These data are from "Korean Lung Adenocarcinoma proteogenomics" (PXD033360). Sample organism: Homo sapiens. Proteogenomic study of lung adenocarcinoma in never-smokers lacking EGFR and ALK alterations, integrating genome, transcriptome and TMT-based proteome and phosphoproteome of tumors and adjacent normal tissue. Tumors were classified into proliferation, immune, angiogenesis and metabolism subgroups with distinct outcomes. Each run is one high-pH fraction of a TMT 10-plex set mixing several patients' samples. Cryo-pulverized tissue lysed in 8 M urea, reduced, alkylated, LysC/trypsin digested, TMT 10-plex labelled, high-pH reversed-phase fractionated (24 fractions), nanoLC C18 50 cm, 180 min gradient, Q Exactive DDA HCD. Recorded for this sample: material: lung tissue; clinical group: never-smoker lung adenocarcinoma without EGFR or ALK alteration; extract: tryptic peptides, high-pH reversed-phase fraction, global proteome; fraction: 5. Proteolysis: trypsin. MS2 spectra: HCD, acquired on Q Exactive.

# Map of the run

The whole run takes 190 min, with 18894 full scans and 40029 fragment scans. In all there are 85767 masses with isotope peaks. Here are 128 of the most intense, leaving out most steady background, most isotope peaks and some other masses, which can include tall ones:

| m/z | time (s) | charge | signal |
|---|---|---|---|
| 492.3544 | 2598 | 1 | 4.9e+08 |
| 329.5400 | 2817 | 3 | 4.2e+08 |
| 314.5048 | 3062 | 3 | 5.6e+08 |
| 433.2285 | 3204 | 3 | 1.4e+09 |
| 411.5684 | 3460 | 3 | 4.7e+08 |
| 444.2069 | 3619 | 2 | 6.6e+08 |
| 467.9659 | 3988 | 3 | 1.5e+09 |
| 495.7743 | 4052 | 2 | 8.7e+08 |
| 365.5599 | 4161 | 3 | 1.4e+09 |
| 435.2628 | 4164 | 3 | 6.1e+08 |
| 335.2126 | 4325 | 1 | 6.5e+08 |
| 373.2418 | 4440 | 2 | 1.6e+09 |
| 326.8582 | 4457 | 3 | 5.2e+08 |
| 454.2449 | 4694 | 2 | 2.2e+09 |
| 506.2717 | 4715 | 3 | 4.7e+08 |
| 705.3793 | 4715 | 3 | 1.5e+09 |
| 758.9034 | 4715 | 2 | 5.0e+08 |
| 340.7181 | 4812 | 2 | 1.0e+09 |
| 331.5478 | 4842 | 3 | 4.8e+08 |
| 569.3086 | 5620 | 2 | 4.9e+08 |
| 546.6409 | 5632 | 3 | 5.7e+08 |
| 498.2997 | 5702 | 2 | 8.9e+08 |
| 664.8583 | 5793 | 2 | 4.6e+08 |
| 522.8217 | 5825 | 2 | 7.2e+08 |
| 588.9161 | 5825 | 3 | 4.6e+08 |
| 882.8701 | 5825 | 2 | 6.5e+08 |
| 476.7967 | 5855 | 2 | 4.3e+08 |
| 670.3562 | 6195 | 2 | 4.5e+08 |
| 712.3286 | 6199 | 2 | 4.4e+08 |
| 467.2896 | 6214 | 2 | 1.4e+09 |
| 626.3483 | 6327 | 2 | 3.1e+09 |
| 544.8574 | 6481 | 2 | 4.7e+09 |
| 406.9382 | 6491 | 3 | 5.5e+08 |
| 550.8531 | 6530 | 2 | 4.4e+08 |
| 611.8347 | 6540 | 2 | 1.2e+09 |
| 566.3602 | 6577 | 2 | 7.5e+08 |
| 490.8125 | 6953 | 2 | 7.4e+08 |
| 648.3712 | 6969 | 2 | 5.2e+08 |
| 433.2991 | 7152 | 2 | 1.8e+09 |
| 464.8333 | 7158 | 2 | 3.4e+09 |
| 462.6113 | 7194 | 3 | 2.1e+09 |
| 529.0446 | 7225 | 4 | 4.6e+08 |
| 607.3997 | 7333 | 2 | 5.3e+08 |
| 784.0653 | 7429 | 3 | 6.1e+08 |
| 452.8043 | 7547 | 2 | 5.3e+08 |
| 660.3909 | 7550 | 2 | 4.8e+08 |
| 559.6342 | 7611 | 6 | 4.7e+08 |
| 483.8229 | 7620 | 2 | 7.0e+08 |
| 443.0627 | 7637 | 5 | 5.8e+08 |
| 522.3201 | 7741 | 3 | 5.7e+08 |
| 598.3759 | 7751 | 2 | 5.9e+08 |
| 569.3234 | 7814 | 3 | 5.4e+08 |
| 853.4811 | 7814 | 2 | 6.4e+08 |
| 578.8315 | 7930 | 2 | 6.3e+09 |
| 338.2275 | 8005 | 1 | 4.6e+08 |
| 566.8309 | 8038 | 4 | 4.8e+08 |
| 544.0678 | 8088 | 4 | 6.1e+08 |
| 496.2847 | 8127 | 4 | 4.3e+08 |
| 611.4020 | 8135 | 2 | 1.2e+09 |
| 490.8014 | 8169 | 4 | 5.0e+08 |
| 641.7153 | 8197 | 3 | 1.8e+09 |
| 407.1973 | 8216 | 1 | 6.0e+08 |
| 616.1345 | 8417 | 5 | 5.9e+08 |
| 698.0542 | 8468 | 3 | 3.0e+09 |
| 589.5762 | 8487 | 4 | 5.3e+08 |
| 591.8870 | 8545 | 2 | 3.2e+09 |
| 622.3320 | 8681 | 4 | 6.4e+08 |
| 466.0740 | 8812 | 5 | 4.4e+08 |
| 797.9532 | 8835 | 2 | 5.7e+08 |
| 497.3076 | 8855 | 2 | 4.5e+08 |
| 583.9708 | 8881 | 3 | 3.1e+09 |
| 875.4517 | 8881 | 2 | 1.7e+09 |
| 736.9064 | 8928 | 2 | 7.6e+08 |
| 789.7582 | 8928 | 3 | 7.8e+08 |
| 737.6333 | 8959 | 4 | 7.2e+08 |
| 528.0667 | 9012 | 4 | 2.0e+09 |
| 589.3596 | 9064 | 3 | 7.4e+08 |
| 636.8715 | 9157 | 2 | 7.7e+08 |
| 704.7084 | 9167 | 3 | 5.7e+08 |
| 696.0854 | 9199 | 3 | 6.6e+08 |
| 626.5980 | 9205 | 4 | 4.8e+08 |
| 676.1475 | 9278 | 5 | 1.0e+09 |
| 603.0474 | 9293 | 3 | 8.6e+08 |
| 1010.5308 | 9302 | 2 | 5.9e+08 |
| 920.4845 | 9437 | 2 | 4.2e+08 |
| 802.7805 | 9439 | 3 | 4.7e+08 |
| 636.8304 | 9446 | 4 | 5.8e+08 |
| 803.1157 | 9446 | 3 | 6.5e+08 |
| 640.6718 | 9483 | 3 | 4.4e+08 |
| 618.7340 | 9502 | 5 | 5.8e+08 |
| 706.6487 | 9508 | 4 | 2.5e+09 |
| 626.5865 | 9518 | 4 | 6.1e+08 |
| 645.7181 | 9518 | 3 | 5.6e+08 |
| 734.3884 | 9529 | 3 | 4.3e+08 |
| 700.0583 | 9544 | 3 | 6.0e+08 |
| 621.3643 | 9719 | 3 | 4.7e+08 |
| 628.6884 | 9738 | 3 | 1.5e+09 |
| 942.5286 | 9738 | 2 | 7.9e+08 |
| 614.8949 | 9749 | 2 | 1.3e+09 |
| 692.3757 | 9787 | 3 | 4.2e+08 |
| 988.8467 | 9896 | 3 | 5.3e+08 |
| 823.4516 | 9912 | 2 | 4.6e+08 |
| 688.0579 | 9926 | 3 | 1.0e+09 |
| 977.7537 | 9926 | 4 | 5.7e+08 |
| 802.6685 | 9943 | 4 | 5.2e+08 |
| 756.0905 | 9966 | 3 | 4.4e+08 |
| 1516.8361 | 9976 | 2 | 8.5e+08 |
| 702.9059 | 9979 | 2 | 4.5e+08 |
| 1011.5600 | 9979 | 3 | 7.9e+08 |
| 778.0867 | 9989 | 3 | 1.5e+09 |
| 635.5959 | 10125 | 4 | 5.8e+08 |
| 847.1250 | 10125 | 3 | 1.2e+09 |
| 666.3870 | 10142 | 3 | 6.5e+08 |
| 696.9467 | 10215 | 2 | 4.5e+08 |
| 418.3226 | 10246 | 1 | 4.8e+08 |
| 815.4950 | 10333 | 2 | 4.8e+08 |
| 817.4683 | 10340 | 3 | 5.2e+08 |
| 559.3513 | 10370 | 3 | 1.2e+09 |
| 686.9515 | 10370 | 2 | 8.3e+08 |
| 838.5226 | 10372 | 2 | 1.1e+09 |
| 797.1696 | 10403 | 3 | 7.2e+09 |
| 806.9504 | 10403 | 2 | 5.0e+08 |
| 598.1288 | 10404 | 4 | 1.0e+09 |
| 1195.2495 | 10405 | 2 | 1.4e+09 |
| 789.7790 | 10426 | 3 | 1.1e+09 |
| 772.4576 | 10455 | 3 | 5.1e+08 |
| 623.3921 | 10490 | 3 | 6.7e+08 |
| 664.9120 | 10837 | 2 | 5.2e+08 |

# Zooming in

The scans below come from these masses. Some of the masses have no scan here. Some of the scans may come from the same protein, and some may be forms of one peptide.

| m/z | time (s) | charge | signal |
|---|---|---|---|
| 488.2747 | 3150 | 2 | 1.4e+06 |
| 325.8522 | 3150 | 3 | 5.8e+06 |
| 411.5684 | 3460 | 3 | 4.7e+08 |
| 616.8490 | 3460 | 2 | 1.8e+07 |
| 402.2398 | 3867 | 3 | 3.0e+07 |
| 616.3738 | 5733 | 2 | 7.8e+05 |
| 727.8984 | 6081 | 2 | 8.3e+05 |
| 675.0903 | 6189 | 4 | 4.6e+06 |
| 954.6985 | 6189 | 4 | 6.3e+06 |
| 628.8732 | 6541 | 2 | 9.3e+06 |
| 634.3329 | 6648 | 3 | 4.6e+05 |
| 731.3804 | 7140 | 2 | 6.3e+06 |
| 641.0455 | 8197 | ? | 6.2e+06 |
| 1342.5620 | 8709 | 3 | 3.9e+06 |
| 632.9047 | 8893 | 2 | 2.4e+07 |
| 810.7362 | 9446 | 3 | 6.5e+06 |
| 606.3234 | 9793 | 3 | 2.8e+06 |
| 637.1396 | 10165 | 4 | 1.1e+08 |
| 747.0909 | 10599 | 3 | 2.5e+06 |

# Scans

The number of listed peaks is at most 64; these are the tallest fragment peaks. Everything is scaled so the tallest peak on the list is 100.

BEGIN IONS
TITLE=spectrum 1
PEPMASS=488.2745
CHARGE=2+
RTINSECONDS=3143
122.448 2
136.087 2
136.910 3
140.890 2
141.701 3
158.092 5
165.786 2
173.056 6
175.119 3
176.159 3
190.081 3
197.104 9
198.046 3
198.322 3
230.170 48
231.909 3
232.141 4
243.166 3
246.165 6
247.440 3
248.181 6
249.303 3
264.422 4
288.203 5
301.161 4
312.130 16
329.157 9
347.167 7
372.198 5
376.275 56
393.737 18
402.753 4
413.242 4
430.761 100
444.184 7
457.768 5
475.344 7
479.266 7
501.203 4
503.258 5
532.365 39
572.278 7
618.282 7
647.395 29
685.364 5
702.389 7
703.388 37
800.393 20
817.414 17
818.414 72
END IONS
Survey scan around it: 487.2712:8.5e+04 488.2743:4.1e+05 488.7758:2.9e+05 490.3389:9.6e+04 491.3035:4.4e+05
Peptide: DGRDGVK(+229.16)
Chance of being right: 99%
From: Pulmonary surfactant-associated protein A2 (SFTPA2, Q8IWL1)
Labelled peaks: 430.761 [y6++], 376.275 [y1], 230.170 [intact tag], 532.365 [y3], 647.395 [y4], 393.737 [y5-NH3++], 312.130 [b3-NH3], 329.157 [b3], 475.344 [y2], 444.184 [b4], 479.266 [precursor-H2O++], 173.056 [b2], 501.203 [b5], 301.161 [a3]

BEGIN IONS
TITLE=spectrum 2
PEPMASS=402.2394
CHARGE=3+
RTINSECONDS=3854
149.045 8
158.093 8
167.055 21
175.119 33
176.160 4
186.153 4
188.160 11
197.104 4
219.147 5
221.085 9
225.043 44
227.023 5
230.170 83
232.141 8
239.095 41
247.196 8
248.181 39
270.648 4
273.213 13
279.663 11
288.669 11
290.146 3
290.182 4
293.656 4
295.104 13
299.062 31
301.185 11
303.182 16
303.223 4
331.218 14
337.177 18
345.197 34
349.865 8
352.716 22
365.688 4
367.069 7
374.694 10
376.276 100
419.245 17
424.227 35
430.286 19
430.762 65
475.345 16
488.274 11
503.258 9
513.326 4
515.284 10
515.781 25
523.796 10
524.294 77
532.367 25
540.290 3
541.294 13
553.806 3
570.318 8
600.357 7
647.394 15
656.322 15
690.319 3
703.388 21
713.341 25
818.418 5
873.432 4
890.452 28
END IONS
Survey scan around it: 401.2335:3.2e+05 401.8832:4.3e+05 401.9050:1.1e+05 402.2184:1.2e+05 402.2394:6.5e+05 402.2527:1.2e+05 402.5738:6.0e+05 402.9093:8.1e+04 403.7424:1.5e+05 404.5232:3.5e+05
Against scan 1, the neutral mass is about 229.16 Da heavier. The peaks in common include that scan's y1, y2, y3, y4 and y6++.
Peptide: (+229.16)-DGRDGVK(+229.16)
Chance of being right: 80%
From: Pulmonary surfactant-associated protein A2 (SFTPA2, Q8IWL1), if the peptide is right
Labelled peaks: 376.276 [y1], 230.170 [intact tag], 430.762 [y6++], 345.197 [b1], 713.341 [b5-NH3], 532.367 [y3], 337.177 [b4++], 475.345 [y2], 656.322 [b4-NH3], 647.394 [y4], 541.294 [b3-NH3], 279.663 [b3++], 365.688 [b5++]

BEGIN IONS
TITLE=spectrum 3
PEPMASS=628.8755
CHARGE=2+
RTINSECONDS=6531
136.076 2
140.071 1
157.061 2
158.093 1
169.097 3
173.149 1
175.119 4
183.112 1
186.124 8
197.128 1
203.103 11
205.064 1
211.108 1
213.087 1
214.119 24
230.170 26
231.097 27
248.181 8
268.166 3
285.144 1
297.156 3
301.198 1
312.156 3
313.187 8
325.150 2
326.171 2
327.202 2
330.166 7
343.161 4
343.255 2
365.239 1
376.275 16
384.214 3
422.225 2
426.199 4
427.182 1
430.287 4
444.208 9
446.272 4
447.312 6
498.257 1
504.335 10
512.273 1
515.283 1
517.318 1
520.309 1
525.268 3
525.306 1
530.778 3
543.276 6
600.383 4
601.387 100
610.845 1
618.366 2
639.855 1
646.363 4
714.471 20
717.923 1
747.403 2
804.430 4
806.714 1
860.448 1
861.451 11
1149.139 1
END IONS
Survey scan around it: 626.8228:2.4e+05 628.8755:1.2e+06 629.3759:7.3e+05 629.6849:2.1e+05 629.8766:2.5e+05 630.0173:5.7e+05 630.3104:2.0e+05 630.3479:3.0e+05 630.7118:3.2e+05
Peptide: TEVNVLPGAK(+229.16)
Chance of being right: 99%
From: Inter-alpha-trypsin inhibitor heavy chain H2 (ITIH2, P19823)
Labelled peaks: 601.387 [y4], 231.097 [b2], 230.170 [intact tag], 214.119 [VN internal], 714.471 [y5], 376.275 [y1], 203.103 [a2], 504.335 [y3], 444.208 [b4], 313.187 [VNV internal], 186.124 [VN-CO internal], 330.166 [b3], 543.276 [b5], 447.312 [y2], 426.199 [b4-H2O], 430.287 [y2-NH3], 343.161 [EVN internal], 312.156 [b3-H2O], 525.268 [b5-H2O], 268.166 [LPG internal], 325.150 [EVN-H2O internal], 327.202 [NVL internal], 213.087 [b2-H2O], 515.283 [a5], 427.182 [b4-NH3]

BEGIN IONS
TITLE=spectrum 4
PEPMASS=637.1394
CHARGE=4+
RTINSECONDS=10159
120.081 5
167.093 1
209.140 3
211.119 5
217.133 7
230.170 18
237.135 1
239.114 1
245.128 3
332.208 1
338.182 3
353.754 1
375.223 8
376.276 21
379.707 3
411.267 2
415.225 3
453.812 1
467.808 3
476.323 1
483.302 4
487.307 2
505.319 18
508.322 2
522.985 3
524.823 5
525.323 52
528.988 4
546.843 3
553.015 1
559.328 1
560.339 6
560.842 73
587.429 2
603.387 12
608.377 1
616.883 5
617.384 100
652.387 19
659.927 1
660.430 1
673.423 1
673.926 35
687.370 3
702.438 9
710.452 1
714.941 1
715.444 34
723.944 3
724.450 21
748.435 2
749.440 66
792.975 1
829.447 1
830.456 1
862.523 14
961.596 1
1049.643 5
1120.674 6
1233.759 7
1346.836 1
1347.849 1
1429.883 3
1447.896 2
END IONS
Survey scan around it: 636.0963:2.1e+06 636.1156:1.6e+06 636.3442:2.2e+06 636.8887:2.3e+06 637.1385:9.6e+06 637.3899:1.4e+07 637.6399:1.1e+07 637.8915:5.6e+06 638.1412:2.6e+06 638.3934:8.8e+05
Peptide: (+229.16)-K(+229.16)FSLDALITHVLPFEK(+229.16)
Chance of being right: 99%
From: All-trans-retinol dehydrogenase [NAD(+)] ADH1B (ADH1B, P00325) (or a close relative)
Labelled peaks: 617.384 [b7++], 560.842 [b6++], 749.440 [y4], 525.323 [b5++], 673.926 [b8++], 715.444 [b9-H2O++], 724.450 [b9++], 376.276 [y1], 652.387 [y3], 505.319 [y2], 230.170 [intact tag], 862.523 [y5], 375.223 [y4++], 217.133 [PF-CO internal], 1233.759 [b7], 1120.674 [b6], 1049.643 [b5], 211.119 [TH-CO internal], 120.081 [F immonium], 528.988 [b10+++], 467.808 [b4++], 1429.883 [b9-H2O], 338.182 [THV internal], 209.140 [HV-CO internal], 245.128 [PF internal], 487.307 [y2-H2O], 411.267 [b3++], 587.429 [b1], 1447.896 [b9], 792.975 [b10++], 961.596 [y6], 239.114 [TH internal], 237.135 [HV internal], 1347.849 [b8 isotope], 1346.836 [b8], 608.377 [b7-H2O++]

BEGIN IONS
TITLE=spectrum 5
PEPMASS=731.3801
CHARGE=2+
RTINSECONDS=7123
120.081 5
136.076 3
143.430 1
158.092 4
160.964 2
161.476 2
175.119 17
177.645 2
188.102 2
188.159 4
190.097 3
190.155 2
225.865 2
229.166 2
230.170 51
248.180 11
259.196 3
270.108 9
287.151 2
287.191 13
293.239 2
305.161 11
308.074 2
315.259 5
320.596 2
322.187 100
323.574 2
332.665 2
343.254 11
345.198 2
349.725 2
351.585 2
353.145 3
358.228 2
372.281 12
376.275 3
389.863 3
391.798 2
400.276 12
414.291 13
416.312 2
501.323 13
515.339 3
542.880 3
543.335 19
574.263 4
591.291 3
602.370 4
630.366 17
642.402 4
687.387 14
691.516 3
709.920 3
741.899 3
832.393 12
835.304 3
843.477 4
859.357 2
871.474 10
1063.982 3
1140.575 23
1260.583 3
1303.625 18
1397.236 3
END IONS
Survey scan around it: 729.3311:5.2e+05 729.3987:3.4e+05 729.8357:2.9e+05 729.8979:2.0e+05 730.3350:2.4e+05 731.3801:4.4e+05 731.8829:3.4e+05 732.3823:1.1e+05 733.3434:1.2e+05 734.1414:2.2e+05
Peptide: (+229.16)-GLTEGPSPGDFR
Chance of being right: 99%
From: Pulmonary surfactant-associated protein A2 (SFTPA2, Q8IWL1) (or a close relative)
Labelled peaks: 322.187 [y2], 230.170 [intact tag], 1140.575 [b10], 175.119 [y1], 630.366 [b4], 687.387 [b5], 501.323 [b3], 287.191 [b1], 832.393 [y8], 400.276 [b2], 372.281 [a2], 305.161 [y2-NH3], 871.474 [b7], 270.108 [PGD internal], 120.081 [F immonium], 574.263 [y5-NH3], 843.477 [a7], 602.370 [a4], 158.092 [y1-NH3], 259.196 [a1], 591.291 [y5]

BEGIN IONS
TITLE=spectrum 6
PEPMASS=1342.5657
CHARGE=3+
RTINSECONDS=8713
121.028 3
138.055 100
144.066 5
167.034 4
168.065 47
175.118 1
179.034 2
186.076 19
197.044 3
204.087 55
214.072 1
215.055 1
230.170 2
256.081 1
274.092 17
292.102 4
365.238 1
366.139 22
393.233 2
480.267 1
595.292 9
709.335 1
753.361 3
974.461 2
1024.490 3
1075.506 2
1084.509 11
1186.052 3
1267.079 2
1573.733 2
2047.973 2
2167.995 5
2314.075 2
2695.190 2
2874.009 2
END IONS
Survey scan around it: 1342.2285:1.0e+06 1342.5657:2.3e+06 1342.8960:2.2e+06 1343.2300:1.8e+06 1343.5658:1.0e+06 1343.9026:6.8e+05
Peptide: (+229.16)-YSDGTPVN(+2059.73)YTNWYR with an M+1 precursor
Chance of being right: 90%
From: Pulmonary surfactant-associated protein A2 (SFTPA2, Q8IWL1) (or a close relative)
Labelled peaks: 138.055 [HexNAc fragment oxonium], 204.087 [HexNAc oxonium], 168.065 [HexNAc-2H2O oxonium], 366.139 [HexHexNAc oxonium], 186.076 [HexNAc-H2O oxonium], 274.092 [NeuAc-H2O oxonium], 1084.509 [Y1++], 595.292 [b3], 144.066 [HexNAc fragment oxonium], 2167.995 [Y1], 292.102 [NeuAc oxonium], 1186.052 [Y2++], 753.361 [b5], 230.170 [intact tag], 393.233 [b1], 2314.075 [Y1+Fuc], 1267.079 [Y3++], 2695.190 [Y4], 365.238 [a1], 480.267 [b2], 175.118 [y1]

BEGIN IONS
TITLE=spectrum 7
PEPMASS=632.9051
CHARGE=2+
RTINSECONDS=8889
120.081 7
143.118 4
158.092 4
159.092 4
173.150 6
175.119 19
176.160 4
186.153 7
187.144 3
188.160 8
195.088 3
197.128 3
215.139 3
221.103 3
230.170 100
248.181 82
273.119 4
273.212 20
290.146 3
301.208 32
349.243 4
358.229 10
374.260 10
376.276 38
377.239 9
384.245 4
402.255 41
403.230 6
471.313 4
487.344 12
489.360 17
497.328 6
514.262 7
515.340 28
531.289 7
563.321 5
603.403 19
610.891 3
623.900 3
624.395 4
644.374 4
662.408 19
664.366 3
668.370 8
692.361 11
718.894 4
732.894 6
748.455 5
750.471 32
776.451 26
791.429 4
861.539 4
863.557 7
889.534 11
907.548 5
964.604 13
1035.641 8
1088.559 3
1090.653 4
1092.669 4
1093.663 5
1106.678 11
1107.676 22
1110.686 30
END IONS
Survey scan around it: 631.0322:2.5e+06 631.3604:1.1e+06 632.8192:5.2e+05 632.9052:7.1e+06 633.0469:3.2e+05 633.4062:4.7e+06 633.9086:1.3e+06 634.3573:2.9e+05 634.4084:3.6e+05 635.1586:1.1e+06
Peptide: (+229.16)-ATIFNLK(+229.16)
Chance of being right: 99%
From: Eukaryotic translation initiation factor 2A (EIF2A, Q9BY44)
Labelled peaks: 230.170 [intact tag], 402.255 [b2], 376.276 [y1], 301.208 [b1], 750.471 [y4], 515.340 [b3], 776.451 [b5], 273.212 [a1], 603.403 [y3], 662.408 [b4], 489.360 [y2], 964.604 [y6], 487.344 [a3], 889.534 [b6], 374.260 [a2], 120.081 [F immonium], 863.557 [y5], 497.328 [b3-H2O], 748.455 [a5], 624.395 [precursor-NH3++], 861.539 [a6], 384.245 [b2-H2O], 623.900 [precursor-H2O++], 197.128 [TI-H2O internal], 187.144 [TI-CO internal], 215.139 [TI internal]

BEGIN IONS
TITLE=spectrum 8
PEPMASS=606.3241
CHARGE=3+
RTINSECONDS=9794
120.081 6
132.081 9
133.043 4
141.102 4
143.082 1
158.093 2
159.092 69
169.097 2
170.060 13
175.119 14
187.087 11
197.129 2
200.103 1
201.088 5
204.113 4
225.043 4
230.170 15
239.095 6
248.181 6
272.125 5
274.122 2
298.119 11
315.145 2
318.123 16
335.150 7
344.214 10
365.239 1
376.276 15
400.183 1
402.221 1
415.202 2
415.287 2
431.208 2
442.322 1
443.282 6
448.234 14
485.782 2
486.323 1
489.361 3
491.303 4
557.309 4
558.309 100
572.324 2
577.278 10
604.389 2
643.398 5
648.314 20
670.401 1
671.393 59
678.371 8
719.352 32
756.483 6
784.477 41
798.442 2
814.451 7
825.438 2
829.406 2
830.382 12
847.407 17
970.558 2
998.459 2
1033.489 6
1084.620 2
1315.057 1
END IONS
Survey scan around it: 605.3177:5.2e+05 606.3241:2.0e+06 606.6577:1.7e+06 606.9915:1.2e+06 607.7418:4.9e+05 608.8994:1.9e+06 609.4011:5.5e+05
Peptide: (+229.16)-NVDILWQAAEIC(+57.02)R
Chance of being right: 99%
From: Inositol polyphosphate-4-phosphatase type I A (INPP4A, Q96PE3)
Labelled peaks: 558.309 [b3], 159.092 [W immonium], 671.393 [b4], 784.477 [b5], 719.352 [y6], 648.314 [y5], 847.407 [y7], 318.123 [y2-NH3], 230.170 [intact tag], 448.234 [y3], 175.119 [y1], 830.382 [y7-NH3], 344.214 [b1], 577.278 [y4], 335.150 [y2], 1033.489 [y8], 443.282 [b2], 756.483 [a5], 643.398 [a4], 201.088 [AE internal], 272.125 [AAE internal], 133.043 [C(cam) immonium], 431.208 [y3-NH3], 970.558 [b6], 415.202 [y7-H2O++], 158.093 [y1-NH3], 315.145 [WQ internal], 415.287 [a2], 274.122 [IC(+57.02) internal], 829.406 [y7-H2O], 143.082 [AA internal], 200.103 [QA internal], 400.183 [QAAE internal]

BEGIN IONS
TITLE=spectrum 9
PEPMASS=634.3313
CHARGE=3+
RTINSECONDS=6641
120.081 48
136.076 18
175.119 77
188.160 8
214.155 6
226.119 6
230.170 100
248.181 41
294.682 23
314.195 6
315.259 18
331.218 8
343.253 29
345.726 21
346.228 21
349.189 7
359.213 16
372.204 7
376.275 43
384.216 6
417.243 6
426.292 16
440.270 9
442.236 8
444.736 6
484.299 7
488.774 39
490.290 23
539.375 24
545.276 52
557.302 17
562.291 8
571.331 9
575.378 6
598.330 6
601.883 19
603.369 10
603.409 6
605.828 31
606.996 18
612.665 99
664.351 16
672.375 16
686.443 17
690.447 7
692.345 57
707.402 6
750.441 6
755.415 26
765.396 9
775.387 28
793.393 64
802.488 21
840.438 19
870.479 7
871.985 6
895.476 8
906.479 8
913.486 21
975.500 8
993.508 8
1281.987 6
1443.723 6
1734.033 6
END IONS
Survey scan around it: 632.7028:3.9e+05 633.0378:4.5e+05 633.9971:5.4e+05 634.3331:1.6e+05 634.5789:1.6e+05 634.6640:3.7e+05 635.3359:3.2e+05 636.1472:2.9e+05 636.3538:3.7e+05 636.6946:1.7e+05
Peptide: (+229.16)-EGEFTLSAM(+15.99)TSGIRR with an M+1 precursor
Chance of being right: 99%
From: Myosin phosphatase Rho-interacting protein (MPRIP, Q6WCQ1)
Labelled peaks: 230.170 [intact tag], 612.665 [precursor-CH4SO+++], 175.119 [y1], 793.393 [b5], 692.345 [b4], 545.276 [b3], 120.081 [F immonium], 775.387 [b5-H2O], 294.682 [y5++], 426.292 [y3-H2O], 664.351 [a4], 359.213 [b1], 672.375 [y6-NH3], 765.396 [a5], 571.331 [y5-NH3], 993.508 [b7], 975.500 [b7-H2O], 906.479 [b6], 331.218 [y2], 484.299 [y4-NH3], 314.195 [y2-NH3]

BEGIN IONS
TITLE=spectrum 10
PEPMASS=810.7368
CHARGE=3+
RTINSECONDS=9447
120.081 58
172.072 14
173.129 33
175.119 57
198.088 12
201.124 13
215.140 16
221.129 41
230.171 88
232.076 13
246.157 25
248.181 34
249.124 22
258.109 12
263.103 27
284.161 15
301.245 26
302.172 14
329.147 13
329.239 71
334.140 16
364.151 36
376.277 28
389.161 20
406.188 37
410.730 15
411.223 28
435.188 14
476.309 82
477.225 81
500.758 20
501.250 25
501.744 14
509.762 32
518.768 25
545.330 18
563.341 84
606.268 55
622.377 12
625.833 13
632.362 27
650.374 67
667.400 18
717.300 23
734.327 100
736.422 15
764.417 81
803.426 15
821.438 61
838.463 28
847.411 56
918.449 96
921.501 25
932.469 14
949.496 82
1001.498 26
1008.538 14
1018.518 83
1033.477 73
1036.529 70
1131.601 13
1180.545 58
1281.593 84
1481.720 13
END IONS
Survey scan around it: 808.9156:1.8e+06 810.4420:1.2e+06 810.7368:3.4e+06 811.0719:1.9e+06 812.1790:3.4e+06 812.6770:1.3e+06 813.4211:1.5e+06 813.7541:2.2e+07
Peptide: (+229.16)-VFSSNGQSITFDAIQEAC(+57.02)AR
Chance of being right: 99%
From: Pulmonary surfactant-associated protein A2 (SFTPA2, Q8IWL1) (or a close relative)
Labelled peaks: 734.327 [y6], 918.449 [y8], 230.171 [intact tag], 1281.593 [y11], 563.341 [b3], 1018.518 [b8-H2O], 949.496 [b7], 476.309 [b2], 764.417 [b5], 477.225 [y4], 1033.477 [y9], 329.239 [b1], 1036.529 [b8], 650.374 [b4], 821.438 [b6], 1180.545 [y10], 120.081 [F immonium], 175.119 [y1], 847.411 [y7], 606.268 [y5], 221.129 [TF-CO internal], 406.188 [y3], 364.151 [TFD internal], 173.129 [SI-CO internal], 263.103 [FD internal], 632.362 [b4-H2O], 301.245 [a1], 246.157 [y2], 921.501 [a7], 717.300 [y6-NH3], 249.124 [TF internal], 389.161 [y3-NH3], 545.330 [b3-H2O], 334.140 [FDA internal], 215.140 [IT internal], 284.161 [SIT-H2O internal], 803.426 [b6-H2O], 736.422 [a5], 435.188 [TFDA internal], 302.172 [SIT internal], 1008.538 [a8], 172.072 [NG internal], 932.469 [b7-NH3], 1481.720 [y13], 201.124 [SI internal], 329.147 [QEA internal], 232.076 [AC(+57.02) internal], 1131.601 [b9-H2O], 258.109 [QE internal], 622.377 [a4]

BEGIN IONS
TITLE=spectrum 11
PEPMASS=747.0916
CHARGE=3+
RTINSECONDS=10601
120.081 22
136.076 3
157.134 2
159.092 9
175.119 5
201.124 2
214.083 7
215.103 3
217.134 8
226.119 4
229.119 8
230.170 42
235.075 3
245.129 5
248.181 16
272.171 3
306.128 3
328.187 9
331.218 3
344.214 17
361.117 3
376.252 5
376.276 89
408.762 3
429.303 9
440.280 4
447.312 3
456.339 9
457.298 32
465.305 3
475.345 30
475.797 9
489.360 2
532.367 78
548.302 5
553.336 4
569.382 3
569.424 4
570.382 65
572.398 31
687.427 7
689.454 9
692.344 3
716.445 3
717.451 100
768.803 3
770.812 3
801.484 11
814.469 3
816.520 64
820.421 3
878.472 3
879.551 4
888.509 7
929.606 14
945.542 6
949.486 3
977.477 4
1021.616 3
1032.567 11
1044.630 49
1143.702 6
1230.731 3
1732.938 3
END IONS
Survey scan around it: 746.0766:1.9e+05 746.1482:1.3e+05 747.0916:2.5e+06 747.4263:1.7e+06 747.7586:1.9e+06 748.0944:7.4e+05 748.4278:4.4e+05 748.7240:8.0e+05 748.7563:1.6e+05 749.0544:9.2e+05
Peptide: (+229.16)-NILFVIDVSGSM(+15.99)WGVK(+229.16)
Chance of being right: 99%
From: Inter-alpha-trypsin inhibitor heavy chain H2 (ITIH2, P19823)
Labelled peaks: 717.451 [b4], 376.276 [y1], 532.367 [y3], 570.382 [b3], 816.520 [b5], 1044.630 [b7], 230.170 [intact tag], 457.298 [b2], 475.345 [y2], 120.081 [F immonium], 344.214 [b1], 929.606 [b6], 801.484 [y5-CH4SO], 1032.567 [y8-CH4SO], 689.454 [a4], 159.092 [W immonium], 328.187 [VID internal], 429.303 [a2], 229.119 [ID internal], 888.509 [y6-CH4SO], 1143.702 [b8], 945.542 [y7-CH4SO], 1230.731 [b9], 235.075 [SM(+15.99) internal], 215.103 [DV internal], 201.124 [ID-CO internal]

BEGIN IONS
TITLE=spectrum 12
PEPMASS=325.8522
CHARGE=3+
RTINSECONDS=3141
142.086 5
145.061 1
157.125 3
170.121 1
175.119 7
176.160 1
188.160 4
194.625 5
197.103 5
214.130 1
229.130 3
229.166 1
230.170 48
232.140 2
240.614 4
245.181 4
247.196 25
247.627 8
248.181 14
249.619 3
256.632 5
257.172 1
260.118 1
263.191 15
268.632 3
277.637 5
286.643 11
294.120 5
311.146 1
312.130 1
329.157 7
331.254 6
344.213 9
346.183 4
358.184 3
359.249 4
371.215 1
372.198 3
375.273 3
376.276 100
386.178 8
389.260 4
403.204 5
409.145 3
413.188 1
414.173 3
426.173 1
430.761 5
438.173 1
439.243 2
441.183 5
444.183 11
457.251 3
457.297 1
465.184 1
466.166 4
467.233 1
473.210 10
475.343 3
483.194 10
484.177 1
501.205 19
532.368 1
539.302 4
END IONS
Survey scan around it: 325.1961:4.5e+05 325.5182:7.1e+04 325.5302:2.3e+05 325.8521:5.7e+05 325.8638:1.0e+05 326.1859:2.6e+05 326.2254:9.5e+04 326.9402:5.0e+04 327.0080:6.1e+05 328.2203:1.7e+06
The same neutral mass as scan 1, in a different charge state and at about the same time. Recurring here: scan 1's b3, b4, b5, y1, y2, y3 and y6++.
Peptide: DGRDGVK(+229.16)
Chance of being right: 98%
From: Pulmonary surfactant-associated protein A2 (SFTPA2, Q8IWL1)
Labelled peaks: 376.276 [y1], 230.170 [intact tag], 501.205 [b5], 444.183 [b4], 473.210 [a5], 483.194 [b5-H2O], 386.178 [GRDG internal], 329.157 [b3], 430.761 [y6++], 359.249 [y1-NH3], 475.343 [y2], 312.130 [b3-NH3], 426.173 [b4-H2O], 532.368 [y3], 145.061 [a2], 484.177 [b5-NH3], 311.146 [b3-H2O]

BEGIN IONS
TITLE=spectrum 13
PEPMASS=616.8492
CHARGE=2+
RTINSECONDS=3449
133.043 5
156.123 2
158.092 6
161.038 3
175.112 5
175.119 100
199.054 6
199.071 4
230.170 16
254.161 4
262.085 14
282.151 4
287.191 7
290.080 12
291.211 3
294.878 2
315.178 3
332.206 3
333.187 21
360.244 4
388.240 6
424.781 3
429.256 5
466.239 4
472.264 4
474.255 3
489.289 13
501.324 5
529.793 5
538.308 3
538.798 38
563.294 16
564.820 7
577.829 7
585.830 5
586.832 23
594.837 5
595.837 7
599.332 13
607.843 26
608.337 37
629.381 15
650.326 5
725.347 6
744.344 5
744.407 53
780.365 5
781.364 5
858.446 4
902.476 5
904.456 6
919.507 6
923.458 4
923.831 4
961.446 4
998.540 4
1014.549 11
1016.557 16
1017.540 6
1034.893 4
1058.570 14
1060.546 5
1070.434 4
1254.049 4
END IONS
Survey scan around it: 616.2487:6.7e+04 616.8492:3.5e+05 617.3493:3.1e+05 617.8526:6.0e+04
Peptide: (+229.16)-GTLQDGTRR
Chance of being right: 95%
From: All-trans-retinol dehydrogenase [NAD(+)] ADH1B (ADH1B, P00325) (or a close relative)
Labelled peaks: 175.119 [y1], 744.407 [b5], 608.337 [precursor-NH3++], 607.843 [precursor-H2O++], 230.170 [intact tag], 629.381 [b4], 1058.570 [b8], 489.289 [y4], 287.191 [b1], 388.240 [b2], 158.092 [y1-NH3], 529.793 [b8++], 501.324 [b3], 902.476 [b7], 360.244 [a2], 472.264 [y4-NH3], 315.178 [GTR internal]

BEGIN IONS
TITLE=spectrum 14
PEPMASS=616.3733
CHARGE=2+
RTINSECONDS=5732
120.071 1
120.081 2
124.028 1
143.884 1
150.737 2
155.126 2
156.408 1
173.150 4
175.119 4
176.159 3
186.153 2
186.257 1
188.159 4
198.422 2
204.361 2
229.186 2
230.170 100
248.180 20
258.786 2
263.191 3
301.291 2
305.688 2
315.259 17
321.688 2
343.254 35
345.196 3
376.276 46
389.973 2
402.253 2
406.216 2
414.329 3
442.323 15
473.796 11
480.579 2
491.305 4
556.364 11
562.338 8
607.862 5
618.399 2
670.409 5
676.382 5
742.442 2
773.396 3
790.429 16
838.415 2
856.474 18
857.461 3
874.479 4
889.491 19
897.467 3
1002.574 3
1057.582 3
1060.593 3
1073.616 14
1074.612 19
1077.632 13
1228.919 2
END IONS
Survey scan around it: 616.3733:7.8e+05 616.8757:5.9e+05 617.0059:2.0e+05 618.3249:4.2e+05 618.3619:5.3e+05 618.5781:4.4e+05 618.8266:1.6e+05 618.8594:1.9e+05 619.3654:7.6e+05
Peptide: (+229.16)-LVNNADK(+229.16)
Chance of being right: 70%
Other contenders: (+229.16)-LVNNGEK(+229.16), 20%
More than one peptide fits the precursor and some of the fragments.
From: Transmembrane and coiled-coil domain protein 3 (TMCC3, Q9ULS5), if the peptide is right
Labelled peaks, taking the likeliest candidate: 230.170 [intact tag], 376.276 [y1], 343.254 [b1], 889.491 [y6], 856.474 [b6], 315.259 [a1], 790.429 [y5], 442.323 [b2], 556.364 [b3], 562.338 [y3], 670.409 [b4], 676.382 [y4], 607.862 [precursor-NH3++], 491.305 [y2], 773.396 [y5-NH3], 414.329 [a2]

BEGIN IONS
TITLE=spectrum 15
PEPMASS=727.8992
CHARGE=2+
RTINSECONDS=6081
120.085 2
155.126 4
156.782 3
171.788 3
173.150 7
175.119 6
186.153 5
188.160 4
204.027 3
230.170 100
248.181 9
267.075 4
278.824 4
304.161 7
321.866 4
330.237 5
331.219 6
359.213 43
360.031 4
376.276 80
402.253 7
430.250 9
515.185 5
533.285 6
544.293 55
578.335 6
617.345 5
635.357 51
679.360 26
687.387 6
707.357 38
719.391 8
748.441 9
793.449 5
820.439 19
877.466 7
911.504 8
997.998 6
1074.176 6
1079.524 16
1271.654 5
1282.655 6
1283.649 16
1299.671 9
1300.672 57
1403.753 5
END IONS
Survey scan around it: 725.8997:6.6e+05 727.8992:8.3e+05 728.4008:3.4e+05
Peptide: (+229.16)-EANYIGSDK(+229.16)
Chance of being right: 99%
From: Serum amyloid A-1 protein (SAA1, P0DJI8) (or a close relative)
Labelled peaks: 230.170 [intact tag], 376.276 [y1], 544.293 [b3], 635.357 [y4], 359.213 [b1], 707.357 [b4], 679.360 [a4], 820.439 [b5], 1079.524 [b8], 430.250 [b2], 748.441 [y5], 911.504 [y6], 719.391 [precursor-NH3++], 877.466 [b6], 402.253 [a2], 578.335 [y3], 331.219 [a1], 617.345 [y4-H2O]

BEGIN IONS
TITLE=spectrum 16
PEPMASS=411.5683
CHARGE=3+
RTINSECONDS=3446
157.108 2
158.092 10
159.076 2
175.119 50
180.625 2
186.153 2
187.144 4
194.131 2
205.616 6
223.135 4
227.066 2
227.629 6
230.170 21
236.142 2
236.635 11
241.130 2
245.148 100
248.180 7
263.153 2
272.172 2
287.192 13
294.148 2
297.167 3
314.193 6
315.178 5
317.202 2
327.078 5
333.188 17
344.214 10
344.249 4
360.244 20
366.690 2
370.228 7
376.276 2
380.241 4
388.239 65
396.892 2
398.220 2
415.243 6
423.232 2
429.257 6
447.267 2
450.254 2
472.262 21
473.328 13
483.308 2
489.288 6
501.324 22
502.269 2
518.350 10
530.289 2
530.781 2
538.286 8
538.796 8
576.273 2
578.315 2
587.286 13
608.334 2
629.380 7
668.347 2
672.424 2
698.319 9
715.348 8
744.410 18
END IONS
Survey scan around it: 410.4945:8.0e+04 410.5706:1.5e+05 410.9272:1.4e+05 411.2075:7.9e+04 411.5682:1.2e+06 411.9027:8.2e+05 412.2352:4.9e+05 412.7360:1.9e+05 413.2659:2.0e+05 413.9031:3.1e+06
Same neutral mass as scan 13, at another charge and at about the same time. Recurring here: that scan's b1, b2, b3, b4, b5, y1 and y4.
Peptide: (+229.16)-GTLQDGTRR
Chance of being right: 99%
From: All-trans-retinol dehydrogenase [NAD(+)] ADH1B (ADH1B, P00325) (or a close relative)
Labelled peaks: 245.148 [y4++], 388.239 [b2], 175.119 [y1], 501.324 [b3], 230.170 [intact tag], 472.262 [y4-NH3], 360.244 [a2], 744.410 [b5], 287.192 [b1], 473.328 [a3], 587.286 [y5-NH3], 236.635 [y4-NH3++], 158.092 [y1-NH3], 715.348 [y6-NH3], 370.228 [b2-H2O], 629.380 [b4], 489.288 [y4], 314.193 [y2-NH3], 415.243 [y3-NH3], 315.178 [GTR internal], 297.167 [GTR-H2O internal], 483.308 [b3-H2O], 294.148 [y5-NH3++], 423.232 [y7++], 159.076 [GT internal], 236.142 [y4-H2O++], 157.108 [y1-H2O], 366.690 [y6++]

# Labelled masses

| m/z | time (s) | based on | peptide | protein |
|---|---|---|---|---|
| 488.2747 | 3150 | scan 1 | DGRDGVK(+229.16) | SFTPA2 |
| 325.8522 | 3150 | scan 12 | DGRDGVK(+229.16) | SFTPA2 |
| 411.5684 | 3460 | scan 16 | (+229.16)-GTLQDGTRR | ADH1B (or a close relative) |
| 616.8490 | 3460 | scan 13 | (+229.16)-GTLQDGTRR | ADH1B (or a close relative) |
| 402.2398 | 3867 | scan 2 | (+229.16)-DGRDGVK(+229.16) (uncertain) | SFTPA2, if the peptide is right |
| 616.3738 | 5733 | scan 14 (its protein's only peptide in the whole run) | (+229.16)-LVNNADK(+229.16) (uncertain) | TMCC3, if the peptide is right (rests on one peptide) |
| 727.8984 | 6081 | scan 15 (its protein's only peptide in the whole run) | (+229.16)-EANYIGSDK(+229.16) | SAA1 (or a close relative) (rests on one peptide) |
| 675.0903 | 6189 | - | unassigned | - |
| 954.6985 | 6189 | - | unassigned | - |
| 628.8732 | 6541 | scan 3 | TEVNVLPGAK(+229.16) | ITIH2 |
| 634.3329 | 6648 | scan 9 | (+229.16)-EGEFTLSAM(+15.99)TSGIRR with an M+1 precursor | MPRIP |
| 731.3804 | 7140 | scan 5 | (+229.16)-GLTEGPSPGDFR | SFTPA2 (or a close relative) |
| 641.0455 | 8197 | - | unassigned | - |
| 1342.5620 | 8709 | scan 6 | (+229.16)-YSDGTPVN(+2059.73)YTNWYR with an M+1 precursor | SFTPA2 (or a close relative) |
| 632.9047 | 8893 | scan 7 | (+229.16)-ATIFNLK(+229.16) | EIF2A |
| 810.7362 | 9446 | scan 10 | (+229.16)-VFSSNGQSITFDAIQEAC(+57.02)AR | SFTPA2 (or a close relative) |
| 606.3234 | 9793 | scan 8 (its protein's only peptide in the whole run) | (+229.16)-NVDILWQAAEIC(+57.02)R | INPP4A (rests on one peptide) |
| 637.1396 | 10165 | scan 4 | (+229.16)-K(+229.16)FSLDALITHVLPFEK(+229.16) | ADH1B (or a close relative) |
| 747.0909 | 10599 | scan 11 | (+229.16)-NILFVIDVSGSM(+15.99)WGVK(+229.16) | ITIH2 |

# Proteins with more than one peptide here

- Scans 1, 5, 6, 10 and 12: 4 peptides of Pulmonary surfactant-associated protein A2 (SFTPA2, Q8IWL1). These scans cover residues 45-51, 138-157 and 188-213 of its 248 residues. 3 of the peptides could also come from a close relative. Scan 2 may belong here too.
- Scans 3 and 11: 2 peptides of Inter-alpha-trypsin inhibitor heavy chain H2 (ITIH2, P19823). These scans cover residues 167-176 and 310-325 of its 946 residues.
- Scans 4, 13 and 16: 2 peptides of All-trans-retinol dehydrogenase [NAD(+)] ADH1B (ADH1B, P00325). These scans cover residues 122-130 and 340-355 of its 375 residues. Each could also come from a close relative.